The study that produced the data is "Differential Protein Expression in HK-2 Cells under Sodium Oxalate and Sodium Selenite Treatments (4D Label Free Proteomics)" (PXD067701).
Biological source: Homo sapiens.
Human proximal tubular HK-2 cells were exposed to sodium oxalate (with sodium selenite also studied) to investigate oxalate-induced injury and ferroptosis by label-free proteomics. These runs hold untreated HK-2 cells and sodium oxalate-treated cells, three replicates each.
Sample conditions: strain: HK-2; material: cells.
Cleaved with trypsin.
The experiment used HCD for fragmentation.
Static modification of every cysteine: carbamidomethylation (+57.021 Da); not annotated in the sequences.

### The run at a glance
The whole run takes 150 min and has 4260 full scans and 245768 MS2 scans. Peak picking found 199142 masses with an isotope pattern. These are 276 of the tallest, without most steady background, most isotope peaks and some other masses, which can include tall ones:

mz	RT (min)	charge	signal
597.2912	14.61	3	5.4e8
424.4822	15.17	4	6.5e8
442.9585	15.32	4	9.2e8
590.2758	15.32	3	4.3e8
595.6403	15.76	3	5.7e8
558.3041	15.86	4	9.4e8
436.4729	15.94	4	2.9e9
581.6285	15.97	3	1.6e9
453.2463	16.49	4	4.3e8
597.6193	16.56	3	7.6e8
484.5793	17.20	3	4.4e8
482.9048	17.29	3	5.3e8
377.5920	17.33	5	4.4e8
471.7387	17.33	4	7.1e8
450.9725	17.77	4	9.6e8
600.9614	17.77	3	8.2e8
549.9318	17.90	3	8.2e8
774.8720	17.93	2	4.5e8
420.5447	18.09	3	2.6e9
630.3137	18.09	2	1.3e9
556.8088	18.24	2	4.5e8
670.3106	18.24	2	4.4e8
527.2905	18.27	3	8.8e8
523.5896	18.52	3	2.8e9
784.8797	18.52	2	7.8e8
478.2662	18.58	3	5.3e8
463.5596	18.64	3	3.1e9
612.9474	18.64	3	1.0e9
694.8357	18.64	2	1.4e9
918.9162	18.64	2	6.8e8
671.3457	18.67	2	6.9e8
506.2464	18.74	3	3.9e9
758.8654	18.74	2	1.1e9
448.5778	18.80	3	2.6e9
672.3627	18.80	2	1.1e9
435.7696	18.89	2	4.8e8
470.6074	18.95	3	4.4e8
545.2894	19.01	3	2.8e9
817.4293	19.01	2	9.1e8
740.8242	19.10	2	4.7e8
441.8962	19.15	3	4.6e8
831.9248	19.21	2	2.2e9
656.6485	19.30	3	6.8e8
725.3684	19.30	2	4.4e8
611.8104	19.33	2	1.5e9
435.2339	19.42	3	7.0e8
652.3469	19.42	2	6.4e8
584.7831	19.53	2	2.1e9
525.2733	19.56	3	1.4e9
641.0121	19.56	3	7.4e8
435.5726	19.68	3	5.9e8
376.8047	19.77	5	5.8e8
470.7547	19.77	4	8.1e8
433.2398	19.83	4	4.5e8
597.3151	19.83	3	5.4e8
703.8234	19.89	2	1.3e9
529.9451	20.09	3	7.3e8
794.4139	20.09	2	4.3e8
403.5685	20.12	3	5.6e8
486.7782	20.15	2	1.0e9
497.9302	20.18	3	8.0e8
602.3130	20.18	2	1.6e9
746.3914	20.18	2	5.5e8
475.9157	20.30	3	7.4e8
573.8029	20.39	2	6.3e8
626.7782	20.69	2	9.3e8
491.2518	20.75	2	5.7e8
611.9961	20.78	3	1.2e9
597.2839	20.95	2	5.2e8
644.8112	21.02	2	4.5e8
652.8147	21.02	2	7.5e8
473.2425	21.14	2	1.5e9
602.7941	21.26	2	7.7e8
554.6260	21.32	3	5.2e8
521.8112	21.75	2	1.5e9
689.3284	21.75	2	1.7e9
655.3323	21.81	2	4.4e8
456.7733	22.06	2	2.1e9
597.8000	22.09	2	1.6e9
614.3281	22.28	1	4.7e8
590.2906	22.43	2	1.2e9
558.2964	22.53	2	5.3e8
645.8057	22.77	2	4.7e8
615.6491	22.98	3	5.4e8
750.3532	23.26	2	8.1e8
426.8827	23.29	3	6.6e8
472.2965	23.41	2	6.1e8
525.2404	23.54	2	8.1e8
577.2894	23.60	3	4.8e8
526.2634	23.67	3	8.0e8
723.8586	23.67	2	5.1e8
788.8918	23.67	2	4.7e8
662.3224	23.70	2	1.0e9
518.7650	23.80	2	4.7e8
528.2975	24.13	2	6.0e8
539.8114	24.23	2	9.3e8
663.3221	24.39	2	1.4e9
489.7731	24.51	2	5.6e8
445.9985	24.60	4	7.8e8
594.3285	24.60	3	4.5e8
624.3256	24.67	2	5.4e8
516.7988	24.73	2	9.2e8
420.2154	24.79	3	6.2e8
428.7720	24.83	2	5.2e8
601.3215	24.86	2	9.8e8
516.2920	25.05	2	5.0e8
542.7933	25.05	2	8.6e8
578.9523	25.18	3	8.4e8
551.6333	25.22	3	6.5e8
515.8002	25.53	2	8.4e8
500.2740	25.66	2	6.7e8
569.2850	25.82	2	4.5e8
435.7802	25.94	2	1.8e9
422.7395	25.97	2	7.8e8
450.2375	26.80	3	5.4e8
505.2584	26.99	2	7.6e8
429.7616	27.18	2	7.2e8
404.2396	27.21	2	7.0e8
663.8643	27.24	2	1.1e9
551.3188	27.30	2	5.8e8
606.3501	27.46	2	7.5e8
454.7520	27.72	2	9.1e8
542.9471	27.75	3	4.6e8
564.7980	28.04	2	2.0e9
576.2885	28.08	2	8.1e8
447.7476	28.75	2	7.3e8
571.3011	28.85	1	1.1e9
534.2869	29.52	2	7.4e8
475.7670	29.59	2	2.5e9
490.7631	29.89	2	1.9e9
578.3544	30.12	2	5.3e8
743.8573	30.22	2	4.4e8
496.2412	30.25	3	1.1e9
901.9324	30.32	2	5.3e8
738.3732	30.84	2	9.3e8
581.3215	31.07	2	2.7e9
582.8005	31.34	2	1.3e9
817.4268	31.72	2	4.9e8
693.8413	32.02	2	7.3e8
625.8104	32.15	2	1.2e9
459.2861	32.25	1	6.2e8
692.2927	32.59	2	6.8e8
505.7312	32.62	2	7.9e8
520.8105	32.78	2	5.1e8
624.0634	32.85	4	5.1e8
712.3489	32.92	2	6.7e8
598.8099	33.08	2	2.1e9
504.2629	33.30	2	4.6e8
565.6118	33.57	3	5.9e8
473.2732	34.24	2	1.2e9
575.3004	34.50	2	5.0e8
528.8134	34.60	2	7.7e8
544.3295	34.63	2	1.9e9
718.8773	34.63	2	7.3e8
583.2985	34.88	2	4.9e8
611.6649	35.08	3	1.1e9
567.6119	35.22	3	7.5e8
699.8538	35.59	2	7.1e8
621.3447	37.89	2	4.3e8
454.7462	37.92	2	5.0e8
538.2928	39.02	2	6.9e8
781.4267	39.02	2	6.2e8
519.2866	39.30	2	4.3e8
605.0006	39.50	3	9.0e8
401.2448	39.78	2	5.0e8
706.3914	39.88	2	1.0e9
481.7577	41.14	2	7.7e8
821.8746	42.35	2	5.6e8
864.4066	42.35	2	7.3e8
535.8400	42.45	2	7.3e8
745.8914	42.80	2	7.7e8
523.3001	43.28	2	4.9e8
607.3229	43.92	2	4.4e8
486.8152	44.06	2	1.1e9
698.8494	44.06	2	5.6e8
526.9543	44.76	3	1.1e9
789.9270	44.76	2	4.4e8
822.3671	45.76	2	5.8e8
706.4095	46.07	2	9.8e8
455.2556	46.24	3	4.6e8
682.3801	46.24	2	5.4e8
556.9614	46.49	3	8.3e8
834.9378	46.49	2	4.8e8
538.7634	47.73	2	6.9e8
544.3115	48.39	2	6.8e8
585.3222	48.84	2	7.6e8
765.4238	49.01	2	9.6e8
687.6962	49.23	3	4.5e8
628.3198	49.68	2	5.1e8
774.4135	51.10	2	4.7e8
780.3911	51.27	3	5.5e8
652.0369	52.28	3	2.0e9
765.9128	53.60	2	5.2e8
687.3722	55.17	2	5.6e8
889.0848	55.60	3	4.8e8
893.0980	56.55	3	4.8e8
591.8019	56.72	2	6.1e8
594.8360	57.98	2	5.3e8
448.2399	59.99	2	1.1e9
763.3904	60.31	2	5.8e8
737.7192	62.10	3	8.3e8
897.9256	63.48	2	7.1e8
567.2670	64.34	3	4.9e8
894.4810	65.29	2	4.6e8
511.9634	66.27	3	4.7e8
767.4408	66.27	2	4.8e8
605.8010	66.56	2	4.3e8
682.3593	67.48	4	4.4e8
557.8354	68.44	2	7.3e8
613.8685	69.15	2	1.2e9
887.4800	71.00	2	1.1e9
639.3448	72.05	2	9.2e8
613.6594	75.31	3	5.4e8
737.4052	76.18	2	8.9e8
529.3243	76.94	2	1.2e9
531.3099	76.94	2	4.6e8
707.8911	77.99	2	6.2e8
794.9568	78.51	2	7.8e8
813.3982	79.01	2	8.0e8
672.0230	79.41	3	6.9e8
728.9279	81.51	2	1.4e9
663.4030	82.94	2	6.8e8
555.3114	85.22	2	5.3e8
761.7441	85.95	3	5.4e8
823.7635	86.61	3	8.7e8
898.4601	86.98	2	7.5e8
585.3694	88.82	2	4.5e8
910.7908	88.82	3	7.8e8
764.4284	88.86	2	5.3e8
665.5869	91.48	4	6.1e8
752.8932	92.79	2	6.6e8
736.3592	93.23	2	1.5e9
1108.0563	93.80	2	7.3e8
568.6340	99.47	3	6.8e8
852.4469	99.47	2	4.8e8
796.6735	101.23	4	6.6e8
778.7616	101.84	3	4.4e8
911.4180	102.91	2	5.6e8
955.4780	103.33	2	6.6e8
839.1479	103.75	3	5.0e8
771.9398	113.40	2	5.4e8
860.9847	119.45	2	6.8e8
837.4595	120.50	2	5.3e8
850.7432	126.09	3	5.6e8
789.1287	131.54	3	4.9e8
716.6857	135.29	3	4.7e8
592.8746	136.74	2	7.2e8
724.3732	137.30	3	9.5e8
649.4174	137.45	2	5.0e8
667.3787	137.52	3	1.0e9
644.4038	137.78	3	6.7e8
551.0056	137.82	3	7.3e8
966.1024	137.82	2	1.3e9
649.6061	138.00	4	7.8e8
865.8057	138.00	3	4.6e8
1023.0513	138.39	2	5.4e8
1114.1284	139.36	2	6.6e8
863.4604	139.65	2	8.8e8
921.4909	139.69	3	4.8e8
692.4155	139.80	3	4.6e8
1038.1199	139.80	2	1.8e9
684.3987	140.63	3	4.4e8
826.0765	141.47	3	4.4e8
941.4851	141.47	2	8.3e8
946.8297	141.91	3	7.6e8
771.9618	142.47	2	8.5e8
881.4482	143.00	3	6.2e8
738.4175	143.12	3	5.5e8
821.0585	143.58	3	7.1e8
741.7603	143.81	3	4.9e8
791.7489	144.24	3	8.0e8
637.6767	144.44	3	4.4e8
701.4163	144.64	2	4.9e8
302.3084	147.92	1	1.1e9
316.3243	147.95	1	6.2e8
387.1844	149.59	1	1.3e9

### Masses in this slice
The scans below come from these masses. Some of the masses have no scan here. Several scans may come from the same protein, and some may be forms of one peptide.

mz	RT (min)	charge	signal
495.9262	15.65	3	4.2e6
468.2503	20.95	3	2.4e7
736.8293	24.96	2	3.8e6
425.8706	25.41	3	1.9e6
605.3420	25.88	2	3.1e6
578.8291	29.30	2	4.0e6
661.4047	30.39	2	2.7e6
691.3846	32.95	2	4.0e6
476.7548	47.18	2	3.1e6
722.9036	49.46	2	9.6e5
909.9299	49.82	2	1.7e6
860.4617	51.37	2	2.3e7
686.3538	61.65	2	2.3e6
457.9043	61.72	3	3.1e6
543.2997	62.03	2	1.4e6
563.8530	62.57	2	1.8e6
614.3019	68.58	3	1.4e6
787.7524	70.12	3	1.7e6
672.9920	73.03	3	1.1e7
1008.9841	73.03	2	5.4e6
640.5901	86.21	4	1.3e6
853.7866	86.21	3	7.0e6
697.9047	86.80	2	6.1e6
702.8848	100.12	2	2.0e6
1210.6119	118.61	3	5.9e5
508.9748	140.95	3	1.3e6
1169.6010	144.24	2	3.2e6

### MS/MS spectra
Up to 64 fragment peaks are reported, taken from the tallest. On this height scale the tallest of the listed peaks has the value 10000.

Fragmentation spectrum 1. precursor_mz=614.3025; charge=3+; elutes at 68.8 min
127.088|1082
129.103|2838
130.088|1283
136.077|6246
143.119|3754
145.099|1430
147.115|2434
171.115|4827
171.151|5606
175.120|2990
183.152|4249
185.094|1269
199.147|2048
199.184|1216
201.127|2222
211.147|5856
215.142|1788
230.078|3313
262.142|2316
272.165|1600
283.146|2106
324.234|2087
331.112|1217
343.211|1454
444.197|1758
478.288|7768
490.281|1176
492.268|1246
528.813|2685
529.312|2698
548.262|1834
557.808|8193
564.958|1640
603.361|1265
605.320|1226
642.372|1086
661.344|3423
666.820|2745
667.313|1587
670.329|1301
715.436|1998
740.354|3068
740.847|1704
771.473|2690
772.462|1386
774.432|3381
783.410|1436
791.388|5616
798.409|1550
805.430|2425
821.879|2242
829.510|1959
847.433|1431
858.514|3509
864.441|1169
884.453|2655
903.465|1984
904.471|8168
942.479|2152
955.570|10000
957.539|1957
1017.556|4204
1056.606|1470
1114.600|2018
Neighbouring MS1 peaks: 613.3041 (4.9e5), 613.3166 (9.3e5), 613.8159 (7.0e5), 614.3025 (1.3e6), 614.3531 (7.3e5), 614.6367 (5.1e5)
Candidate: VVYFGDSMHSDIFPAR
Confidence: 0.90
Other contenders: none
Protein: 5'-nucleotidase domain-containing protein 1 (NT5DC1, Q5TFE4)
Marked peaks: [(136.08, "imm. Y"), (171.15, "a(2)"), (740.35, "y(13) 2+"), (175.12, "y(1)"), (666.82, "y(12) 2+"), (805.43, "y(7)"), (821.88, "y(14) 2+"), (942.48, "y(8)"), (199.15, "b(2)"), (740.85, "b(13)-H2O 2+"), (667.31, "b(12)-H2O 2+"), (343.21, "y(3)"), (603.36, "y(5)"), (490.28, "y(4)")]

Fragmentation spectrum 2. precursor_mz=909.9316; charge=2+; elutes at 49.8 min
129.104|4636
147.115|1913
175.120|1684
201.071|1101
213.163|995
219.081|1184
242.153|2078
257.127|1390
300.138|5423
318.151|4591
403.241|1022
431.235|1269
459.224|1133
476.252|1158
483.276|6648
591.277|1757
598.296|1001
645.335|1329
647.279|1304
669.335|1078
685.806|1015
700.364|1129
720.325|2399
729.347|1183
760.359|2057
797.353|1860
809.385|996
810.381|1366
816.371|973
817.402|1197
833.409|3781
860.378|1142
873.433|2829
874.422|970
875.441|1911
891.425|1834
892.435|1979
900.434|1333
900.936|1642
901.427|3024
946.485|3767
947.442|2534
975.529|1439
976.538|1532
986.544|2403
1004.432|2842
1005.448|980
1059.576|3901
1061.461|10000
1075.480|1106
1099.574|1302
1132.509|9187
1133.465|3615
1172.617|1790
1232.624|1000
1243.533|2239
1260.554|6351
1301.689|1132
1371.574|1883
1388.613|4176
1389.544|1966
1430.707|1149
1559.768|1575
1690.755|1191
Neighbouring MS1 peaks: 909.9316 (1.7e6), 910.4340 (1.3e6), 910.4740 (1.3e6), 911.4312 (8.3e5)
Candidate: MSVLQQAGGSMMDGPGPR
Confidence: 0.99
Other contenders: none
Protein: Serine/arginine repetitive matrix protein 2 (SRRM2, Q9UQ35)
Marked peaks: [(1061.46, "y(11)"), (1132.51, "y(12)"), (483.28, "y(5)"), (1260.55, "y(13)"), (300.14, "b(3)-H2O"), (318.15, "b(3)"), (1388.61, "y(14)"), (901.43, "parent-NH3 2+"), (1004.43, "y(10)"), (1243.53, "y(13)-NH3"), (242.15, "int(LQ)"), (1371.57, "y(14)-NH3"), (175.12, "y(1)"), (900.94, "parent-H2O 2+"), (257.13, "int(QQ)"), (431.24, "b(4)"), (219.08, "b(2)"), (729.35, "y(7)"), (860.38, "y(8)"), (201.07, "b(2)-H2O"), (669.34, "b(6)-H2O"), (403.24, "a(4)"), (685.81, "y(14)-H2O 2+"), (598.30, "y(6)"), (213.16, "int(VL)")]

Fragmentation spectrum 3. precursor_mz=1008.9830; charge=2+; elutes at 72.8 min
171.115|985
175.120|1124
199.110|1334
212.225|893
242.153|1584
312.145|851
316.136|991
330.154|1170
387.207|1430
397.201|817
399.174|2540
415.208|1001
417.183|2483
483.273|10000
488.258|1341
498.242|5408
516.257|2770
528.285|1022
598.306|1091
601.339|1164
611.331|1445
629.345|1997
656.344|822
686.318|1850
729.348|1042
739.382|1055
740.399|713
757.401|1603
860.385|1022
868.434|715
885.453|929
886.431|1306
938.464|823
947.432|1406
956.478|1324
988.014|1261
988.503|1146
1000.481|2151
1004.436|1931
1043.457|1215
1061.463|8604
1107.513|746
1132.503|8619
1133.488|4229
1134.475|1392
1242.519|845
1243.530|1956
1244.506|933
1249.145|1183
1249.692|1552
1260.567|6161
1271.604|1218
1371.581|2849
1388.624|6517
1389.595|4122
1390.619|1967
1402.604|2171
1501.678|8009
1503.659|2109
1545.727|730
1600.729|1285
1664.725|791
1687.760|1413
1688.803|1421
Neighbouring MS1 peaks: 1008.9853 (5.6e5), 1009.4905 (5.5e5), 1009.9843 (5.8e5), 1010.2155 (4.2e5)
Compared with scan 2, the neutral mass is about 198.10 Da heavier. The peaks in common include that scan's y(6), y(7), y(8), y(10), y(11), y(12), y(13) and y(14). Shifted by that mass: that scan's b(2) to 417.18 (b(4) here), b(3) to 516.26 (b(5) here), b(4) to 629.35 (b(6) here).
Candidate: TPMSVLQQAGGSMMDGPGPR
Confidence: 0.99
Other contenders: none
Protein: Serine/arginine repetitive matrix protein 2 (SRRM2, Q9UQ35)
Marked peaks: [(483.27, "y(5)"), (1132.50, "y(12)"), (1061.46, "y(11)"), (1501.68, "y(15)"), (1388.62, "y(14)"), (1260.57, "y(13)"), (498.24, "b(5)-H2O"), (1371.58, "y(14)-NH3"), (516.26, "b(5)"), (399.17, "b(4)-H2O"), (417.18, "b(4)"), (1402.60, "b(14)-NH3"), (1000.48, "parent-NH3 2+"), (629.35, "b(6)"), (1243.53, "y(13)-NH3"), (1004.44, "y(10)"), (757.40, "b(7)"), (242.15, "int(LQ)"), (611.33, "b(6)-H2O"), (1687.76, "y(17)"), (947.43, "y(9)"), (488.26, "a(5)"), (199.11, "b(2)"), (956.48, "b(9)"), (1271.60, "b(13)-NH3"), (1043.46, "y(11)-H2O"), (330.15, "b(3)"), (175.12, "y(1)"), (598.31, "y(6)"), (739.38, "b(7)-H2O"), (729.35, "y(7)"), (860.39, "y(8)"), (415.21, "int(PMSV)"), (316.14, "int(PMS)"), (171.12, "a(2)"), (885.45, "b(8)"), (312.15, "b(3)-H2O"), (1242.52, "y(13)-H2O"), (938.46, "b(9)-H2O"), (868.43, "b(8)-NH3")]

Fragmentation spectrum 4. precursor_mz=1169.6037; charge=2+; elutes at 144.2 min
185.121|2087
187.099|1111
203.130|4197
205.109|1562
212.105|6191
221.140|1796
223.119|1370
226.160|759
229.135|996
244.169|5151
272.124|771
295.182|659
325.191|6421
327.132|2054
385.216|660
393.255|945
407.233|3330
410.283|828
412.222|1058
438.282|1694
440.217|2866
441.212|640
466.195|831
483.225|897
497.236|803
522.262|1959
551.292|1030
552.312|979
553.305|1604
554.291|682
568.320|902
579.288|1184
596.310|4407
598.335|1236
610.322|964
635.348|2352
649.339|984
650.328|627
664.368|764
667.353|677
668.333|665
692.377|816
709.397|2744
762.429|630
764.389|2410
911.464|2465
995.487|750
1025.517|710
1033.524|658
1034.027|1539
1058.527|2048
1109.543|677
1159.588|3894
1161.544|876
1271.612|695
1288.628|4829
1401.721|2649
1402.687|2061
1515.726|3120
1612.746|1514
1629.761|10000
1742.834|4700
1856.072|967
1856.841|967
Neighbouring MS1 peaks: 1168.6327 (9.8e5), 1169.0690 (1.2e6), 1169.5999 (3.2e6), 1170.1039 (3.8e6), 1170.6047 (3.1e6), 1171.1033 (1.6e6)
Candidate: GVDPNLINNLETFFELDYPK
Confidence: 0.99
Other contenders: none
Protein: Ceramide glucosyltransferase (UGCG, Q16739)
Marked peaks: [(325.19, "int(PNL)"), (212.11, "int(PN)"), (244.17, "y(2)"), (1288.63, "y(10)"), (596.31, "b(6)"), (1159.59, "y(9)"), (407.23, "y(3)"), (1515.73, "y(12)"), (440.22, "int(DPNL)"), (709.40, "b(7)"), (1401.72, "y(11)"), (911.46, "y(7)"), (764.39, "y(6)"), (635.35, "y(5)"), (327.13, "int(DPN)"), (1058.53, "y(8)"), (522.26, "y(4)"), (1034.03, "y(17) 2+"), (1612.75, "y(13)-NH3"), (579.29, "b(6)-NH3"), (483.23, "b(5)"), (466.20, "b(5)-NH3"), (692.38, "b(7)-NH3"), (272.12, "b(3)"), (1025.52, "y(17)-NH3 2+"), (1271.61, "y(10)-NH3"), (1033.52, "b(10)-NH3")]

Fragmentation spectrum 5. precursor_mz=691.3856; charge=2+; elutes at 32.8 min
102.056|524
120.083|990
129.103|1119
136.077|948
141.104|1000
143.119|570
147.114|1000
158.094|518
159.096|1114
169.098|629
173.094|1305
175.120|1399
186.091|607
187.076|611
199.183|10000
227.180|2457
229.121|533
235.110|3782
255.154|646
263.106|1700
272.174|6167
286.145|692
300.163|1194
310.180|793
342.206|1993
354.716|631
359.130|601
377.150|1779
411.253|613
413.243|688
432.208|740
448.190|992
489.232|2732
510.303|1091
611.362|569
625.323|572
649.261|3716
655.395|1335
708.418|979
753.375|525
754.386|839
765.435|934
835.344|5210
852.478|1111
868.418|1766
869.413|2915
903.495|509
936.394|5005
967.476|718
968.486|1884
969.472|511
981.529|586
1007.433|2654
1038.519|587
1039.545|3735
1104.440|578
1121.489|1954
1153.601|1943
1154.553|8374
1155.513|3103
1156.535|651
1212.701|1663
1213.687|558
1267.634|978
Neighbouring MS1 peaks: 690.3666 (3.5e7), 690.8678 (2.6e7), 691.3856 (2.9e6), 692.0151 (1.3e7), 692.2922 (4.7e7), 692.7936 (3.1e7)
Candidate: TAVAPSAVNLADPR
Confidence: 0.90
Other contenders: none
Protein: Serine/arginine repetitive matrix protein 2 (SRRM2, Q9UQ35)
Marked peaks: [(272.17, "y(2)"), (1039.55, "y(10)"), (175.12, "y(1)"), (173.09, "b(2)"), (158.09, "y(1)-NH3")]

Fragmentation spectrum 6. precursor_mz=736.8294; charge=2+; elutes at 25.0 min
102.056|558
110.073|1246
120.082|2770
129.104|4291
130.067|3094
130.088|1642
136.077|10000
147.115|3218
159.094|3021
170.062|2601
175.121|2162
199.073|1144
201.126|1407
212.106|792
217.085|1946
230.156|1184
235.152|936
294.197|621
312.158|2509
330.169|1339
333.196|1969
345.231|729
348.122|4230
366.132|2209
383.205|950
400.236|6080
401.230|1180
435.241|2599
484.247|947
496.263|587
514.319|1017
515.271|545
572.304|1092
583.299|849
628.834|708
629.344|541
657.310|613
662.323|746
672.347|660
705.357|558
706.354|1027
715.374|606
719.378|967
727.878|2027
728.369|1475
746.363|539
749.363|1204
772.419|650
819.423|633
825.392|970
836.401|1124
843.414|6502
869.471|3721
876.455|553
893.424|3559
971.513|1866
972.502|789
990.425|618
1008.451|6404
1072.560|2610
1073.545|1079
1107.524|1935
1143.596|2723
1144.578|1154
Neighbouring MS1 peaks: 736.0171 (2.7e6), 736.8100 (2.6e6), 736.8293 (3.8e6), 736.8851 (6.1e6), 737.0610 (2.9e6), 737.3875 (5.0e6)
Candidate: DSYVDGSSFDPQR
Confidence: 0.99
Other contenders: none
Protein: Serine/arginine repetitive matrix protein 2 (SRRM2, Q9UQ35)
Marked peaks: [(136.08, "imm. Y"), (1008.45, "y(9)"), (400.24, "y(3)"), (348.12, "b(3)-H2O"), (893.42, "y(8)"), (120.08, "imm. F"), (366.13, "b(3)"), (175.12, "y(1)"), (1107.52, "y(10)"), (749.36, "y(6)"), (836.40, "y(7)"), (383.21, "y(3)-NH3")]

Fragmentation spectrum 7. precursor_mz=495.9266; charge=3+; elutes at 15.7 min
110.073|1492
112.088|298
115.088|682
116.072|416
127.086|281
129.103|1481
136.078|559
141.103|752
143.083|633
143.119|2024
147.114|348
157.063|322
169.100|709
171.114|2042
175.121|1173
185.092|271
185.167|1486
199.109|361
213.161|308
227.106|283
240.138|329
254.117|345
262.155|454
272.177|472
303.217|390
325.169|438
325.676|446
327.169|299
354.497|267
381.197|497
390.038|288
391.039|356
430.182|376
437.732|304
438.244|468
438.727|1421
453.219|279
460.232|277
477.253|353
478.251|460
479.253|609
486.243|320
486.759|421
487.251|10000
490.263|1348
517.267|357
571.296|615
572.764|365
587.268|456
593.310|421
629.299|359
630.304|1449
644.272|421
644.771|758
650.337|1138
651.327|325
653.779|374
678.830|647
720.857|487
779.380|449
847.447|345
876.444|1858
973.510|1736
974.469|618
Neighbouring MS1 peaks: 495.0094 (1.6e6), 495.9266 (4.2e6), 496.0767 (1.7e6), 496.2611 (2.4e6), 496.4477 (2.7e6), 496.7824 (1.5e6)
Candidate: VASSPAPPEGPSHPR
Confidence: 0.99
Other contenders: none
Protein: Citron Rho-interacting kinase (CIT, O14578)
Marked peaks: [(487.25, "y(9) 2+"), (171.11, "b(2)"), (143.12, "a(2)"), (876.44, "y(8)"), (973.51, "y(9)"), (110.07, "imm. H"), (438.73, "y(8) 2+"), (175.12, "y(1)"), (650.34, "y(6)"), (141.10, "int(PA-CO)"), (169.10, "int(PA)"), (571.30, "y(11) 2+"), (381.20, "y(7)-H2O 2+"), (272.18, "y(2)"), (478.25, "y(4)-H2O"), (779.38, "y(7)"), (325.68, "y(6) 2+"), (593.31, "y(5)"), (199.11, "int(PE-CO)"), (240.14, "b(3)-H2O"), (327.17, "b(4)-H2O"), (112.09, "imm. R-NH3"), (227.11, "int(PE)"), (185.09, "int(SP)")]

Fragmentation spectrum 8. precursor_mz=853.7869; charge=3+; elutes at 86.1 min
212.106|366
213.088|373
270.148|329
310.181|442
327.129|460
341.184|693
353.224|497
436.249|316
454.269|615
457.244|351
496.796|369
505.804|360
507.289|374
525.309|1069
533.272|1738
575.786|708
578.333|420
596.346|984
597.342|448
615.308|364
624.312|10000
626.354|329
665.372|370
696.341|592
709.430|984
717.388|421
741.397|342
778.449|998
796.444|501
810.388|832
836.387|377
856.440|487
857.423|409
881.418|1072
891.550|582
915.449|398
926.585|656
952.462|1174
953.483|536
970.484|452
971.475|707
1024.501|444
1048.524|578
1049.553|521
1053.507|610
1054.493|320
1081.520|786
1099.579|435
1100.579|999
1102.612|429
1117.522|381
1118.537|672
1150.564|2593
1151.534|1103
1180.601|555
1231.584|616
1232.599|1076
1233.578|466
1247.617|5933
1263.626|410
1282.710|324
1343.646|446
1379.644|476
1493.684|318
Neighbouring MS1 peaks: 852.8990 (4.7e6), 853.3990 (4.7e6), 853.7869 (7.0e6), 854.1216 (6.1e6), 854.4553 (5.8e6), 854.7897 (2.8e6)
Candidate: TPAALAALSLTGSGTPPTAANYPSSSR
Confidence: 0.99
Other contenders: none
Protein: Serine/arginine repetitive matrix protein 2 (SRRM2, Q9UQ35)
Marked peaks: [(624.31, "y(12) 2+"), (1247.62, "y(12)"), (1150.56, "y(11)"), (533.27, "y(5)"), (952.46, "y(9)"), (881.42, "y(8)"), (525.31, "b(6)"), (778.45, "b(9)-H2O"), (596.35, "b(7)"), (709.43, "b(8)"), (810.39, "y(7)"), (575.79, "y(11) 2+"), (341.18, "b(4)"), (454.27, "b(5)"), (1053.51, "y(10)"), (696.34, "y(6)"), (891.55, "b(10)-H2O"), (353.22, "int(PAAL)"), (578.33, "b(7)-H2O"), (507.29, "b(6)-H2O"), (615.31, "y(12)-H2O 2+"), (270.15, "b(3)")]

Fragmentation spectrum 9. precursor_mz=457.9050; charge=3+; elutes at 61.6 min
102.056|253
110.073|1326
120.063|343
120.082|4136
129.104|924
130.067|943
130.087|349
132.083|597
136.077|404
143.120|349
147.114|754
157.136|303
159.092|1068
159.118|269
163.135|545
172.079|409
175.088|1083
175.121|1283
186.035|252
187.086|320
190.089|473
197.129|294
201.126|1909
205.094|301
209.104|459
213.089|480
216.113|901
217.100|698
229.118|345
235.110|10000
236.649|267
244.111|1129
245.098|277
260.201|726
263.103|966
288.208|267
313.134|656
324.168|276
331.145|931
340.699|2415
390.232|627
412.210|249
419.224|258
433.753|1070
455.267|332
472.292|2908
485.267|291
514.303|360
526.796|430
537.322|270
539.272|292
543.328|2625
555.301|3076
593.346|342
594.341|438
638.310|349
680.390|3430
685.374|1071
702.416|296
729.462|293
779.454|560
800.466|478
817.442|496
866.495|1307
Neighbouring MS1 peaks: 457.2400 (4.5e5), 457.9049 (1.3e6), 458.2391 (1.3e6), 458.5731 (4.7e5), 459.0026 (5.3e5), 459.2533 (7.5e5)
Candidate: DFGWSVHAPSLR
Confidence: 0.99
Other contenders: none
Protein: Aurora kinase B (AURKB, Q96GD4)
Marked peaks: [(235.11, "a(2)"), (120.08, "imm. F"), (680.39, "y(6)"), (555.30, "y(10) 2+"), (472.29, "y(4)"), (543.33, "y(5)"), (340.70, "y(6) 2+"), (201.13, "int(SL)"), (110.07, "imm. H"), (866.50, "y(8)"), (175.12, "y(1)"), (244.11, "int(GW)"), (433.75, "y(8) 2+"), (159.09, "imm. W"), (263.10, "b(2)"), (331.15, "int(GWS)"), (216.11, "int(GW-CO)"), (313.13, "int(GWS-H2O)"), (390.23, "y(7) 2+"), (779.45, "y(7)"), (209.10, "int(HA)"), (526.80, "y(9) 2+"), (455.27, "y(4)-NH3"), (245.10, "b(2)-H2O"), (324.17, "int(SVH)"), (236.65, "y(4) 2+"), (288.21, "y(2)")]

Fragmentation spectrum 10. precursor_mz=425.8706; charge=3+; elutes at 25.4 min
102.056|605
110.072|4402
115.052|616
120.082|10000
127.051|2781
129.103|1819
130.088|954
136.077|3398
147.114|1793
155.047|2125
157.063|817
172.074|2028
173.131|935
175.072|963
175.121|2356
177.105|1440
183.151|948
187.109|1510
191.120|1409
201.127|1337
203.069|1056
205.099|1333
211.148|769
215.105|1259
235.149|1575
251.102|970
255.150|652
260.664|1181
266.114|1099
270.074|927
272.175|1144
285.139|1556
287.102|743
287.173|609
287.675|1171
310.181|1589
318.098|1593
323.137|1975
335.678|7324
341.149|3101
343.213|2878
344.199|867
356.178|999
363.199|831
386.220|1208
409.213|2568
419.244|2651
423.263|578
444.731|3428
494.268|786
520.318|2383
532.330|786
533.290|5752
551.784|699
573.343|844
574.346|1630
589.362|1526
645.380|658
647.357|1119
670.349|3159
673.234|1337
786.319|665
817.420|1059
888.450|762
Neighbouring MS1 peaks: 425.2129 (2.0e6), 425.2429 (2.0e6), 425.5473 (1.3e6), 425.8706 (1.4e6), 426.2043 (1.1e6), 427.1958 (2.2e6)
Candidate: DSMHSDIFPAR
Confidence: 0.55
Other contenders: none
Protein: 5'-nucleotidase domain-containing protein 1 (NT5DC1, Q5TFE4), if the peptide is right
Marked peaks: [(120.08, "imm. F"), (110.07, "imm. H"), (343.21, "y(3)"), (175.12, "y(1)"), (673.23, "b(6)"), (203.07, "b(2)"), (175.07, "a(2)"), (786.32, "b(7)")]

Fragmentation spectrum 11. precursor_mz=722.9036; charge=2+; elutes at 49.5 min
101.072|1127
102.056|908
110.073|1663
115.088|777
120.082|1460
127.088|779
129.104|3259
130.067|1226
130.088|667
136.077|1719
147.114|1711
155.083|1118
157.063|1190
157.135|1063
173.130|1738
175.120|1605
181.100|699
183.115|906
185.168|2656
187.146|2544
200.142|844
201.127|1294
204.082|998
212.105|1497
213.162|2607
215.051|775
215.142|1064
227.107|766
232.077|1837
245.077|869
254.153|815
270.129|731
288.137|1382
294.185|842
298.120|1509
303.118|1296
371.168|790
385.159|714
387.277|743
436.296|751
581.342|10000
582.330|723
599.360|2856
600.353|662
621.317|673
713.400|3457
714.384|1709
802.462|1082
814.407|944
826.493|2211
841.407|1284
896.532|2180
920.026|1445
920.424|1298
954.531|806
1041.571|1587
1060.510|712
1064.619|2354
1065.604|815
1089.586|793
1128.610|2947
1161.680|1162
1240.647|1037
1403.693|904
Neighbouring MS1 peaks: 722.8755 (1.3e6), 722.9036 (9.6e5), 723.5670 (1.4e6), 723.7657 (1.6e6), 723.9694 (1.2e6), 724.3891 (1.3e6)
Candidate: GPEPPAPTPLLAER
Confidence: 0.80
Other contenders: none
Protein: Serine/arginine repetitive matrix protein 2 (SRRM2, Q9UQ35), if the peptide is right
Marked peaks: [(581.34, "y(11) 2+"), (1064.62, "y(10)"), (896.53, "y(8)"), (714.38, "parent-NH3 2+"), (175.12, "y(1)"), (1161.68, "y(11)"), (155.08, "b(2)"), (102.06, "imm. E"), (127.09, "a(2)")]

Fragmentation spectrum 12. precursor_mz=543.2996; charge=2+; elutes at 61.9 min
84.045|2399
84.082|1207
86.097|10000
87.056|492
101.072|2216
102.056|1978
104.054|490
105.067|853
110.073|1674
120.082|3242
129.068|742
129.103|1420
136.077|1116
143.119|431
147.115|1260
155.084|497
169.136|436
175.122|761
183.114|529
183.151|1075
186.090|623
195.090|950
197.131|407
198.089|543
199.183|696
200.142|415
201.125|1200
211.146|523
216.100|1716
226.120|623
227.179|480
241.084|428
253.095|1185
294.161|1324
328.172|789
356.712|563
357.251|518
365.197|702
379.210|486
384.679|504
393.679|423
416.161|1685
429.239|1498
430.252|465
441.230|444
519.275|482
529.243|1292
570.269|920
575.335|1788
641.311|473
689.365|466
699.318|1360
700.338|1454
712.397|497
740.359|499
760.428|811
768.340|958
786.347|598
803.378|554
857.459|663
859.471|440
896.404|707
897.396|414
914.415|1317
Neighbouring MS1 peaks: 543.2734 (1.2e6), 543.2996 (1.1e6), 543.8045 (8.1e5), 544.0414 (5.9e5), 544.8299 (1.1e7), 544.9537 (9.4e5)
Candidate: DLPGALLCAR
Confidence: 0.60
Other contenders: none
Protein: 5'-nucleotidase domain-containing protein 1 (NT5DC1, Q5TFE4), if the peptide is right
Marked peaks: [(86.10, "imm. L/I"), (429.24, "y(8) 2+"), (201.13, "a(2)"), (760.43, "y(7)"), (175.12, "y(1)"), (857.46, "y(8)"), (226.12, "int(PGA)"), (519.28, "y(4)")]

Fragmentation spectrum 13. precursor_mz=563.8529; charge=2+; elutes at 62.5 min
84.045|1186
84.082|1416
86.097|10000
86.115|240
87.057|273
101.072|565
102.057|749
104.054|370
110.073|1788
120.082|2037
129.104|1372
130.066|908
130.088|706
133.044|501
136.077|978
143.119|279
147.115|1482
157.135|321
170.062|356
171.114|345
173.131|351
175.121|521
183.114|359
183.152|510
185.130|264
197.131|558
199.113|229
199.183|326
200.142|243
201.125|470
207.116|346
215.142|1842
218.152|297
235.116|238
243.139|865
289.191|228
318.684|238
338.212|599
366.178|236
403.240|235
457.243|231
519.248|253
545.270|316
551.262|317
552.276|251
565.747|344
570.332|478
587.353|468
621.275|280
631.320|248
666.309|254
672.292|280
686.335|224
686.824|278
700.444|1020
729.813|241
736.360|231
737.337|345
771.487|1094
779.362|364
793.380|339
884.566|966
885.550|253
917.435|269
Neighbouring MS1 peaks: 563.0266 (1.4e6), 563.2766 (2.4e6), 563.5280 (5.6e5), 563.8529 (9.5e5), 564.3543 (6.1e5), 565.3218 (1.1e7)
Candidate: EILALQQALK
Confidence: 0.95
Other contenders: none
Protein: Citron Rho-interacting kinase (CIT, O14578)
Marked peaks: [(86.10, "imm. L/I"), (215.14, "a(2)"), (147.12, "y(1)"), (84.08, "imm. K-NH3"), (129.10, "y(1)-H2O"), (84.05, "imm. E-H2O"), (771.49, "y(7)"), (700.44, "y(6)"), (884.57, "y(8)"), (243.14, "b(2)"), (102.06, "a(1)"), (130.09, "y(1)-NH3"), (338.21, "b(3)-H2O"), (101.07, "imm. Q"), (570.33, "y(5)-NH3"), (587.35, "y(5)"), (157.14, "int(LA-CO)"), (185.13, "int(LA)")]

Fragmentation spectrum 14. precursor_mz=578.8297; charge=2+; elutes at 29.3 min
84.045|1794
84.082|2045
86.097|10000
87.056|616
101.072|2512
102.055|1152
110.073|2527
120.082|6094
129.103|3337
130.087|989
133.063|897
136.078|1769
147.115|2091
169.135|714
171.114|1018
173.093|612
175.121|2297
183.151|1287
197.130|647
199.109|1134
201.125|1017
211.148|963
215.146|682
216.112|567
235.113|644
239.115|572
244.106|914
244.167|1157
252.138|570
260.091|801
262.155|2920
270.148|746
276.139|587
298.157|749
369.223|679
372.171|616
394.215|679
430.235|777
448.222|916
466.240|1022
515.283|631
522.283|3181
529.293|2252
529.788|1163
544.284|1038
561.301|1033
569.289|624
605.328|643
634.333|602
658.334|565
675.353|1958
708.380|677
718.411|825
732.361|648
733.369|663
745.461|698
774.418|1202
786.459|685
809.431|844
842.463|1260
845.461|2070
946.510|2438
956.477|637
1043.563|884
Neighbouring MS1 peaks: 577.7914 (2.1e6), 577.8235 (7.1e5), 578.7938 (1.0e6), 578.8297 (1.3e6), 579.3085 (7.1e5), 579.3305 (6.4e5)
Candidate: IPTAVNLADSR
Confidence: 0.99
Other contenders: none
Protein: Serine/arginine repetitive matrix protein 2 (SRRM2, Q9UQ35)
Marked peaks: [(86.10, "imm. L/I"), (522.28, "y(10) 2+"), (262.16, "y(2)"), (946.51, "y(9)"), (175.12, "y(1)"), (845.46, "y(8)"), (675.35, "y(6)"), (183.15, "a(2)"), (774.42, "y(7)"), (544.28, "y(5)-NH3"), (211.15, "b(2)"), (448.22, "y(4)"), (1043.56, "y(10)"), (270.15, "int(PTA)"), (87.06, "imm. N"), (252.14, "int(PTA-H2O)")]

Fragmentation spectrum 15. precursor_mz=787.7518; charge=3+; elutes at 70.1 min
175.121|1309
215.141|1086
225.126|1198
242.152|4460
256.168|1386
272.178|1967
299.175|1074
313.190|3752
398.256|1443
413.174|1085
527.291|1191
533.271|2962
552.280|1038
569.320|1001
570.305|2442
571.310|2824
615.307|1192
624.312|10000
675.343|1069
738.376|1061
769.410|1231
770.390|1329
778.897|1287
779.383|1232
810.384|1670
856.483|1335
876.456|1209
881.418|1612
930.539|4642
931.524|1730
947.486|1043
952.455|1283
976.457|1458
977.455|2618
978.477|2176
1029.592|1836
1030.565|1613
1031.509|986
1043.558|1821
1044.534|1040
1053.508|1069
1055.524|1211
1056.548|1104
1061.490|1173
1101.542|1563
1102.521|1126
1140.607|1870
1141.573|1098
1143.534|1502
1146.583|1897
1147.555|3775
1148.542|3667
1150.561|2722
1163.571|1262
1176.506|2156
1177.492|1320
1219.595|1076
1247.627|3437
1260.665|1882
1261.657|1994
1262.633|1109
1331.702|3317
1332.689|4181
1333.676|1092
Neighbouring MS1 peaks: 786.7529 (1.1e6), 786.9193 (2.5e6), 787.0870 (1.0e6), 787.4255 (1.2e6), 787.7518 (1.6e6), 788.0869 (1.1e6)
Compared with scan 8, the neutral mass is about 198.11 Da lighter. Recurring here: scan 8's y(5), y(7), y(8), y(9), y(10), y(11), y(12) and y(12) 2+. Shifted by that mass: scan 8's b(5) to 256.17 (b(3) here).
Candidate: AALAALSLTGSGTPPTAANYPSSSR
Confidence: 0.90
Other contenders: none
Protein: Serine/arginine repetitive matrix protein 2 (SRRM2, Q9UQ35)
Marked peaks: [(624.31, "y(12) 2+"), (1247.63, "y(12)"), (533.27, "y(5)"), (1150.56, "y(11)"), (810.38, "y(7)"), (881.42, "y(8)"), (256.17, "b(3)"), (175.12, "y(1)"), (952.46, "y(9)"), (615.31, "y(12)-H2O 2+"), (1053.51, "y(10)"), (1044.53, "y(22)-H2O 2+"), (552.28, "int(PPTAAN)")]

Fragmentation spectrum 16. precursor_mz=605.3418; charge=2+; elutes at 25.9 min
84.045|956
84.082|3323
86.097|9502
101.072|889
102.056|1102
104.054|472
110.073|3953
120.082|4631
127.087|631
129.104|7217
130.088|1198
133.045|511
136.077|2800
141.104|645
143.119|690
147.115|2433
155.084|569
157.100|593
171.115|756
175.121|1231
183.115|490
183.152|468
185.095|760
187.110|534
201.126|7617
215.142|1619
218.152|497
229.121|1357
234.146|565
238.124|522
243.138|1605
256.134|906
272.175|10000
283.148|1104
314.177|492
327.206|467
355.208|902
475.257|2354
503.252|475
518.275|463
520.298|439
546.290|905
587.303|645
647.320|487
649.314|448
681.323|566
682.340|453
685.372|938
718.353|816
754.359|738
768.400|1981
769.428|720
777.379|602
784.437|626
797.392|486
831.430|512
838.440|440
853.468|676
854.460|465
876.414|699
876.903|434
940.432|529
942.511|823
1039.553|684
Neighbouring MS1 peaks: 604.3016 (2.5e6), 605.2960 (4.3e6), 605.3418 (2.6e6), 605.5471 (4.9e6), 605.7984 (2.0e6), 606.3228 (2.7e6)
Relative to scan 5, the neutral mass is about 172.09 Da lighter. The peaks in common include scan 5's y(1), y(2) and y(10).
Candidate: VAPSAVNLADPR
Confidence: 0.99
Other contenders: none
Protein: Serine/arginine repetitive matrix protein 2 (SRRM2, Q9UQ35)
Marked peaks: [(272.18, "y(2)"), (86.10, "imm. L/I"), (175.12, "y(1)"), (685.37, "y(6)"), (256.13, "int(APS)"), (942.51, "y(9)"), (171.12, "b(2)"), (143.12, "a(2)"), (1039.55, "y(10)"), (784.44, "y(7)"), (327.21, "int(VNL)")]

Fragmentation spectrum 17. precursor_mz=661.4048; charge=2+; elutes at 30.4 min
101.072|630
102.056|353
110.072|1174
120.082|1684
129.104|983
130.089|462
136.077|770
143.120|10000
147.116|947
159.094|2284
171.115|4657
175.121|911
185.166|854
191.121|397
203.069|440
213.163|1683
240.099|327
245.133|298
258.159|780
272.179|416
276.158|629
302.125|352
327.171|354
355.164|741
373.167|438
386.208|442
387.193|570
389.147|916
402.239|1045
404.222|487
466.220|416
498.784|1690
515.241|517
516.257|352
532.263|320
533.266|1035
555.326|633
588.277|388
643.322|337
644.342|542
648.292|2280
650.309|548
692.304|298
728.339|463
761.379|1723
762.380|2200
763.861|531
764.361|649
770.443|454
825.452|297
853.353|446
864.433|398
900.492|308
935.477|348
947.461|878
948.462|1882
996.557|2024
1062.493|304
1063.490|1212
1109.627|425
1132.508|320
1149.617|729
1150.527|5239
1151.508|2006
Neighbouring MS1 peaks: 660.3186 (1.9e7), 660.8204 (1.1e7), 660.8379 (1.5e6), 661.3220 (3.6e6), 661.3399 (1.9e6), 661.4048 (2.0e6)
Candidate: VILPEIQKPER
Confidence: 0.55
Other contenders: none
Protein: Protein transport protein Sec61 subunit alpha isoform 1 (SEC61A1, P61619), if the peptide is right
Marked peaks: [(996.56, "y(8)"), (498.78, "y(8) 2+"), (213.16, "b(2)"), (175.12, "y(1)"), (185.17, "a(2)"), (555.33, "y(9) 2+"), (101.07, "imm. Q"), (102.06, "imm. E")]

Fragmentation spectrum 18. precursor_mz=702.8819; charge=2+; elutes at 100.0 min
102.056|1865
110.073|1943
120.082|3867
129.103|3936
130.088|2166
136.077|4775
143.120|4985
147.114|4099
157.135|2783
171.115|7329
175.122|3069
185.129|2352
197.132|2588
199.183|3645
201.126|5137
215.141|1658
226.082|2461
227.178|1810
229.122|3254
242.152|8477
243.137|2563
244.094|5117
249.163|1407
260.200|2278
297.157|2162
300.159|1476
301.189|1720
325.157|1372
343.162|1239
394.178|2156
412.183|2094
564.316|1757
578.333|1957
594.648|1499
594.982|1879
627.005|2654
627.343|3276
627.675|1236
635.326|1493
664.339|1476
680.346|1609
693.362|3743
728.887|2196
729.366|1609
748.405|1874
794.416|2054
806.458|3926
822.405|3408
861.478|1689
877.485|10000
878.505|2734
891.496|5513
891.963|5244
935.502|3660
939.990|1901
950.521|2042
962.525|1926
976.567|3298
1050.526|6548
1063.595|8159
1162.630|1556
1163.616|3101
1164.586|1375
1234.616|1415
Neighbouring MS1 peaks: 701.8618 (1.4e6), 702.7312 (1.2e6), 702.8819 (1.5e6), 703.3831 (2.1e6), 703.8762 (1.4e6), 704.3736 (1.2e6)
Candidate: GLALDLEDGNFLK
Confidence: 0.99
Other contenders: none
Protein: 5'-nucleotidase domain-containing protein 1 (NT5DC1, Q5TFE4)
Marked peaks: [(242.15, "b(3)"), (171.12, "b(2)"), (1050.53, "y(9)"), (143.12, "a(2)"), (147.11, "y(1)"), (129.10, "y(1)-H2O"), (120.08, "imm. F"), (693.36, "y(6)"), (935.50, "y(8)"), (822.41, "y(7)"), (1163.62, "y(10)"), (260.20, "y(2)"), (130.09, "y(1)-NH3"), (578.33, "y(5)"), (102.06, "imm. E"), (300.16, "int(ALD)")]

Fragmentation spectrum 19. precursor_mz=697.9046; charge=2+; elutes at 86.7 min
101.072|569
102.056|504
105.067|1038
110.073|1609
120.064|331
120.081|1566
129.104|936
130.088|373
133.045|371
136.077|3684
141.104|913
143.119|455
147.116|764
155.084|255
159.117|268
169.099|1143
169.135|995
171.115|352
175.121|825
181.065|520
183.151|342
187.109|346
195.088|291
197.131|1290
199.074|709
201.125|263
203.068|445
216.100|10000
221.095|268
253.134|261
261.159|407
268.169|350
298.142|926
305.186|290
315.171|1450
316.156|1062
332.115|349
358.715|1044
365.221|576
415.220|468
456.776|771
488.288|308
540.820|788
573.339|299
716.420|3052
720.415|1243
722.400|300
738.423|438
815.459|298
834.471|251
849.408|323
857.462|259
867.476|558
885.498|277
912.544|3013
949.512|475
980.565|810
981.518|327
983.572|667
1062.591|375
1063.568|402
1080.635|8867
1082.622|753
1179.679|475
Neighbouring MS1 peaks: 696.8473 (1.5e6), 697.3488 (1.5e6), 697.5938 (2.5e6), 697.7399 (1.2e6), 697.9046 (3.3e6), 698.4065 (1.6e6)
Candidate: SQVPAPVPLMSLR
Confidence: 0.99
Other contenders: none
Protein: Serine/arginine repetitive matrix protein 2 (SRRM2, Q9UQ35)
Marked peaks: [(216.10, "b(2)"), (1080.64, "y(10)"), (716.42, "y(6)"), (912.54, "y(8)"), (315.17, "b(3)"), (197.13, "int(VP)"), (169.10, "int(PA)"), (358.72, "y(6) 2+"), (169.14, "int(VP-CO)"), (298.14, "b(3)-NH3"), (141.10, "int(PA-CO)"), (175.12, "y(1)"), (540.82, "y(10) 2+"), (456.78, "y(8) 2+"), (199.07, "b(2)-NH3"), (983.57, "y(9)"), (365.22, "int(VPAP)"), (101.07, "imm. Q"), (268.17, "int(VPA)"), (201.13, "int(SL)")]

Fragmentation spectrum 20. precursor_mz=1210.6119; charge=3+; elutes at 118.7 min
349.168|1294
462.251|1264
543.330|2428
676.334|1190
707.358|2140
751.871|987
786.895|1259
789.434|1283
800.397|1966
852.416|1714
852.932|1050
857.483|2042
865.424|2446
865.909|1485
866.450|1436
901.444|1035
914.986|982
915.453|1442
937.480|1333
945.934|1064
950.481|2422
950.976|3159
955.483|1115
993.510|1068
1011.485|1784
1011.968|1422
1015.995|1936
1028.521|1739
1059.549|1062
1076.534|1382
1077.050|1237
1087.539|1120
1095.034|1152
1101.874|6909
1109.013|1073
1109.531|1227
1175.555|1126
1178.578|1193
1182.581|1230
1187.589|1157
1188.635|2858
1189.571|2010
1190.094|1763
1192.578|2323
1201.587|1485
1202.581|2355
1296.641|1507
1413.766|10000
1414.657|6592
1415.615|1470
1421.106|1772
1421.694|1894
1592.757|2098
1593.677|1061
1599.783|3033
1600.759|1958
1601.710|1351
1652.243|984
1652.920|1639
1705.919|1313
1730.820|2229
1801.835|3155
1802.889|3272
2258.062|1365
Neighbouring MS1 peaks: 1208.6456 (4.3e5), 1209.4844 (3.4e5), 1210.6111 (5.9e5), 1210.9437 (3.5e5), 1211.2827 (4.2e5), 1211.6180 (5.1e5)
Candidate: DLVPNHLSYYLYNHVAMWPEQSDKWPTAVR
Confidence: 0.90
Other contenders: none
Protein: Leucine--tRNA ligase, cytoplasmic (LARS1, Q9P2J5)
Marked peaks: [(950.98, "y(16) 2+"), (1801.84, "y(15)"), (1599.78, "y(13)"), (865.42, "b(14) 2+"), (543.33, "y(5)"), (950.48, "b(16) 2+"), (1202.58, "b(10)"), (1730.82, "y(14)"), (707.36, "y(12) 2+"), (1592.76, "b(13)"), (857.48, "y(7)"), (800.40, "y(13) 2+"), (1016.00, "b(17) 2+"), (865.91, "y(14) 2+"), (1076.53, "y(18) 2+"), (789.43, "b(7)"), (676.33, "b(6)"), (955.48, "y(8)-NH3"), (1109.01, "b(18) 2+"), (1059.55, "y(9)"), (901.44, "y(15) 2+")]

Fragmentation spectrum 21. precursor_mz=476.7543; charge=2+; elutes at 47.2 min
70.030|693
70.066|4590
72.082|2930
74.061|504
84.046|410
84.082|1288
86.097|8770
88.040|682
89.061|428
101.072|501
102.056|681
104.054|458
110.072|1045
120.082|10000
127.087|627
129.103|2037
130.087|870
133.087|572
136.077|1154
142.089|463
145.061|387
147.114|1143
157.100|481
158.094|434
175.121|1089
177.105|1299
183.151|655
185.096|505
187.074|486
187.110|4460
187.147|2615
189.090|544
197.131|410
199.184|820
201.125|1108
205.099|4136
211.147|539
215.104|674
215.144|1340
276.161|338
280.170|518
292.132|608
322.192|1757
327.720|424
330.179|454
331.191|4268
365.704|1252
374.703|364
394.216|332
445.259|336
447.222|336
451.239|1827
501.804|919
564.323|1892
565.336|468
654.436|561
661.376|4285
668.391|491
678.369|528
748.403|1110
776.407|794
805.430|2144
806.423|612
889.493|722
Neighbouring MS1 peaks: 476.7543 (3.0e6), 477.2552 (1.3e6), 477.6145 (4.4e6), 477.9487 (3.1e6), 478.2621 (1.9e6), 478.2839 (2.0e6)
Candidate: FGSPLEFR
Confidence: 0.99
Other contenders: none
Protein: Serine/arginine repetitive matrix protein 2 (SRRM2, Q9UQ35)
Marked peaks: [(120.08, "imm. F"), (86.10, "imm. L/I"), (70.07, "imm. P"), (661.38, "y(5)"), (331.19, "y(5) 2+"), (205.10, "b(2)"), (805.43, "y(7)"), (564.32, "y(4)"), (451.24, "y(3)"), (322.19, "y(2)"), (177.11, "a(2)"), (365.70, "y(6)-H2O 2+"), (748.40, "y(6)"), (175.12, "y(1)"), (102.06, "imm. E"), (183.15, "int(PL-CO)"), (292.13, "b(3)"), (211.15, "int(PL)"), (185.10, "int(SP)"), (157.10, "int(SP-CO)"), (158.09, "y(1)-NH3"), (84.05, "imm. E-H2O"), (145.06, "int(GS)"), (374.70, "y(6) 2+"), (394.22, "y(7)-H2O 2+")]

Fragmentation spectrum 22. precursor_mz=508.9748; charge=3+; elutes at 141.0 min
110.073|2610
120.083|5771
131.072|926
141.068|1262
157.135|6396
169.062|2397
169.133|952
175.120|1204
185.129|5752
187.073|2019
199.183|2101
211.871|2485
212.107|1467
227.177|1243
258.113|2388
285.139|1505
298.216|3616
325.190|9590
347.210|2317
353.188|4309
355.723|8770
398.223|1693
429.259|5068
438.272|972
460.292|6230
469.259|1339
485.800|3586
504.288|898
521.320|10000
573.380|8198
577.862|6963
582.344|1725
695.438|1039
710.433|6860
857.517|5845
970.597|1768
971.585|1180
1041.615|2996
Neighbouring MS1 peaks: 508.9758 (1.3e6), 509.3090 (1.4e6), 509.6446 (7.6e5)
Candidate: EGAIIALFHLLATR
Confidence: 0.99
Other contenders: none
Protein: Protein transport protein Sec61 subunit alpha isoform 1 (SEC61A1, P61619)
Marked peaks: [(521.32, "y(9) 2+"), (355.72, "y(6) 2+"), (573.38, "y(5)"), (577.86, "y(10) 2+"), (710.43, "y(6)"), (157.14, "int(AI-CO)"), (460.29, "y(4)"), (857.52, "y(7)"), (120.08, "imm. F"), (185.13, "int(AI)"), (429.26, "y(7) 2+"), (353.19, "b(4)-H2O"), (298.22, "int(AII)"), (485.80, "y(8) 2+"), (1041.62, "y(9)"), (110.07, "imm. H"), (169.06, "b(2)-H2O"), (258.11, "b(3)"), (347.21, "y(3)"), (199.18, "int(II-CO)"), (187.07, "b(2)"), (970.60, "y(8)"), (398.22, "int(LFH)"), (285.14, "int(FH)"), (469.26, "int(ALFH)"), (227.18, "int(II)"), (175.12, "y(1)")]

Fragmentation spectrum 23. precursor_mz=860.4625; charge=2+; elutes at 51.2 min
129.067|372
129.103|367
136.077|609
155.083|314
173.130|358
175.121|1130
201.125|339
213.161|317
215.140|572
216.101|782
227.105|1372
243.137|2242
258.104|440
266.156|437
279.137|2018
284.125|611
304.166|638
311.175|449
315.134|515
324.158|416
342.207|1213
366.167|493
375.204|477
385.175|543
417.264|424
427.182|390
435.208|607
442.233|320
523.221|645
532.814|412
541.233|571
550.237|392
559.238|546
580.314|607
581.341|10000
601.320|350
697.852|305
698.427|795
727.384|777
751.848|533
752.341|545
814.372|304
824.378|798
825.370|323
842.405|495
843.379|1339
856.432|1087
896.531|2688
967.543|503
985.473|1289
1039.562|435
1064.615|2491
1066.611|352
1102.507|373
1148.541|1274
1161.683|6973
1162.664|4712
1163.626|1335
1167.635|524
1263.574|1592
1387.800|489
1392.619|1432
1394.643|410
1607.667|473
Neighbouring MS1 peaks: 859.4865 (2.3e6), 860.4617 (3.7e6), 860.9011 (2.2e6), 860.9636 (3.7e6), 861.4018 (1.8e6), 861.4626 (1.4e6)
Candidate: SSTGPEPPAPTPLLAER
Confidence: 0.99
Other contenders: none
Protein: Serine/arginine repetitive matrix protein 2 (SRRM2, Q9UQ35)
Marked peaks: [(581.34, "y(11) 2+"), (1161.68, "y(11)"), (896.53, "y(8)"), (1064.62, "y(10)"), (227.11, "int(PE)"), (175.12, "y(1)"), (824.38, "b(9)"), (698.43, "y(6)"), (304.17, "y(2)"), (284.13, "int(GPE)"), (541.23, "b(6)-H2O"), (559.24, "b(6)"), (385.18, "int(TGPE)"), (315.13, "b(4)-H2O"), (1387.80, "y(13)"), (375.20, "y(3)"), (324.16, "int(PEP)"), (532.81, "y(10) 2+"), (155.08, "int(GP)")]

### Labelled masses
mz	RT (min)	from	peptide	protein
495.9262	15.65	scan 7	VASSPAPPEGPSHPR	CIT
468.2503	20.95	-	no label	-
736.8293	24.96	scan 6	DSYVDGSSFDPQR	SRRM2
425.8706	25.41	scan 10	DSMHSDIFPAR (uncertain)	NT5DC1, if the peptide is right
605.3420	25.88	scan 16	VAPSAVNLADPR	SRRM2
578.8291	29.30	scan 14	IPTAVNLADSR	SRRM2
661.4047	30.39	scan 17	VILPEIQKPER (uncertain)	SEC61A1, if the peptide is right
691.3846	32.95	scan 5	TAVAPSAVNLADPR	SRRM2
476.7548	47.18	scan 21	FGSPLEFR	SRRM2
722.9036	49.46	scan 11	GPEPPAPTPLLAER (uncertain)	SRRM2, if the peptide is right
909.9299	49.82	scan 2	MSVLQQAGGSMMDGPGPR	SRRM2
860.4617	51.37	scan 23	SSTGPEPPAPTPLLAER	SRRM2
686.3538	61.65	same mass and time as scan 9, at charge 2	DFGWSVHAPSLR	AURKB
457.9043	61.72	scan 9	DFGWSVHAPSLR	AURKB
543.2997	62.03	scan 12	DLPGALLCAR (uncertain)	NT5DC1, if the peptide is right
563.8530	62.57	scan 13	EILALQQALK	CIT
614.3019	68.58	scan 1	VVYFGDSMHSDIFPAR	NT5DC1
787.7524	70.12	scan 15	AALAALSLTGSGTPPTAANYPSSSR	SRRM2
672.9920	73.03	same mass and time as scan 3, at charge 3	TPMSVLQQAGGSMMDGPGPR	SRRM2
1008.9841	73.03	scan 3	TPMSVLQQAGGSMMDGPGPR	SRRM2
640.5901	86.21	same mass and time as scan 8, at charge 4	TPAALAALSLTGSGTPPTAANYPSSSR	SRRM2
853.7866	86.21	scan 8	TPAALAALSLTGSGTPPTAANYPSSSR	SRRM2
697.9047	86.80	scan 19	SQVPAPVPLMSLR	SRRM2
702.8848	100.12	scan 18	GLALDLEDGNFLK	NT5DC1
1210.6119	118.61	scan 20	DLVPNHLSYYLYNHVAMWPEQSDKWPTAVR	LARS1
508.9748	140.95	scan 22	EGAIIALFHLLATR	SEC61A1
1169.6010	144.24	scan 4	GVDPNLINNLETFFELDYPK	UGCG

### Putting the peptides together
- Scans 1 and 18: 2 peptides of 5'-nucleotidase domain-containing protein 1 (NT5DC1, Q5TFE4). These scans cover residues 65-77 and 308-323 of its 455 residues. Scans 10 and 12 may belong here too.
- Scans 2, 3, 5, 6, 8, 14, 15, 16, 19, 21 and 23: 11 peptides of Serine/arginine repetitive matrix protein 2 (SRRM2, Q9UQ35). These scans cover residues 143-155, 357-373, 1327-1334, 2144-2163, 2209-2221, 2250-2260, 2275-2288 and 2302-2328 of its 2752 residues. Scan 11 may belong here too.
- Scans 7 and 13: 2 peptides of Citron Rho-interacting kinase (CIT, O14578). These scans cover residues 1099-1108 and 1937-1951 of its 2027 residues.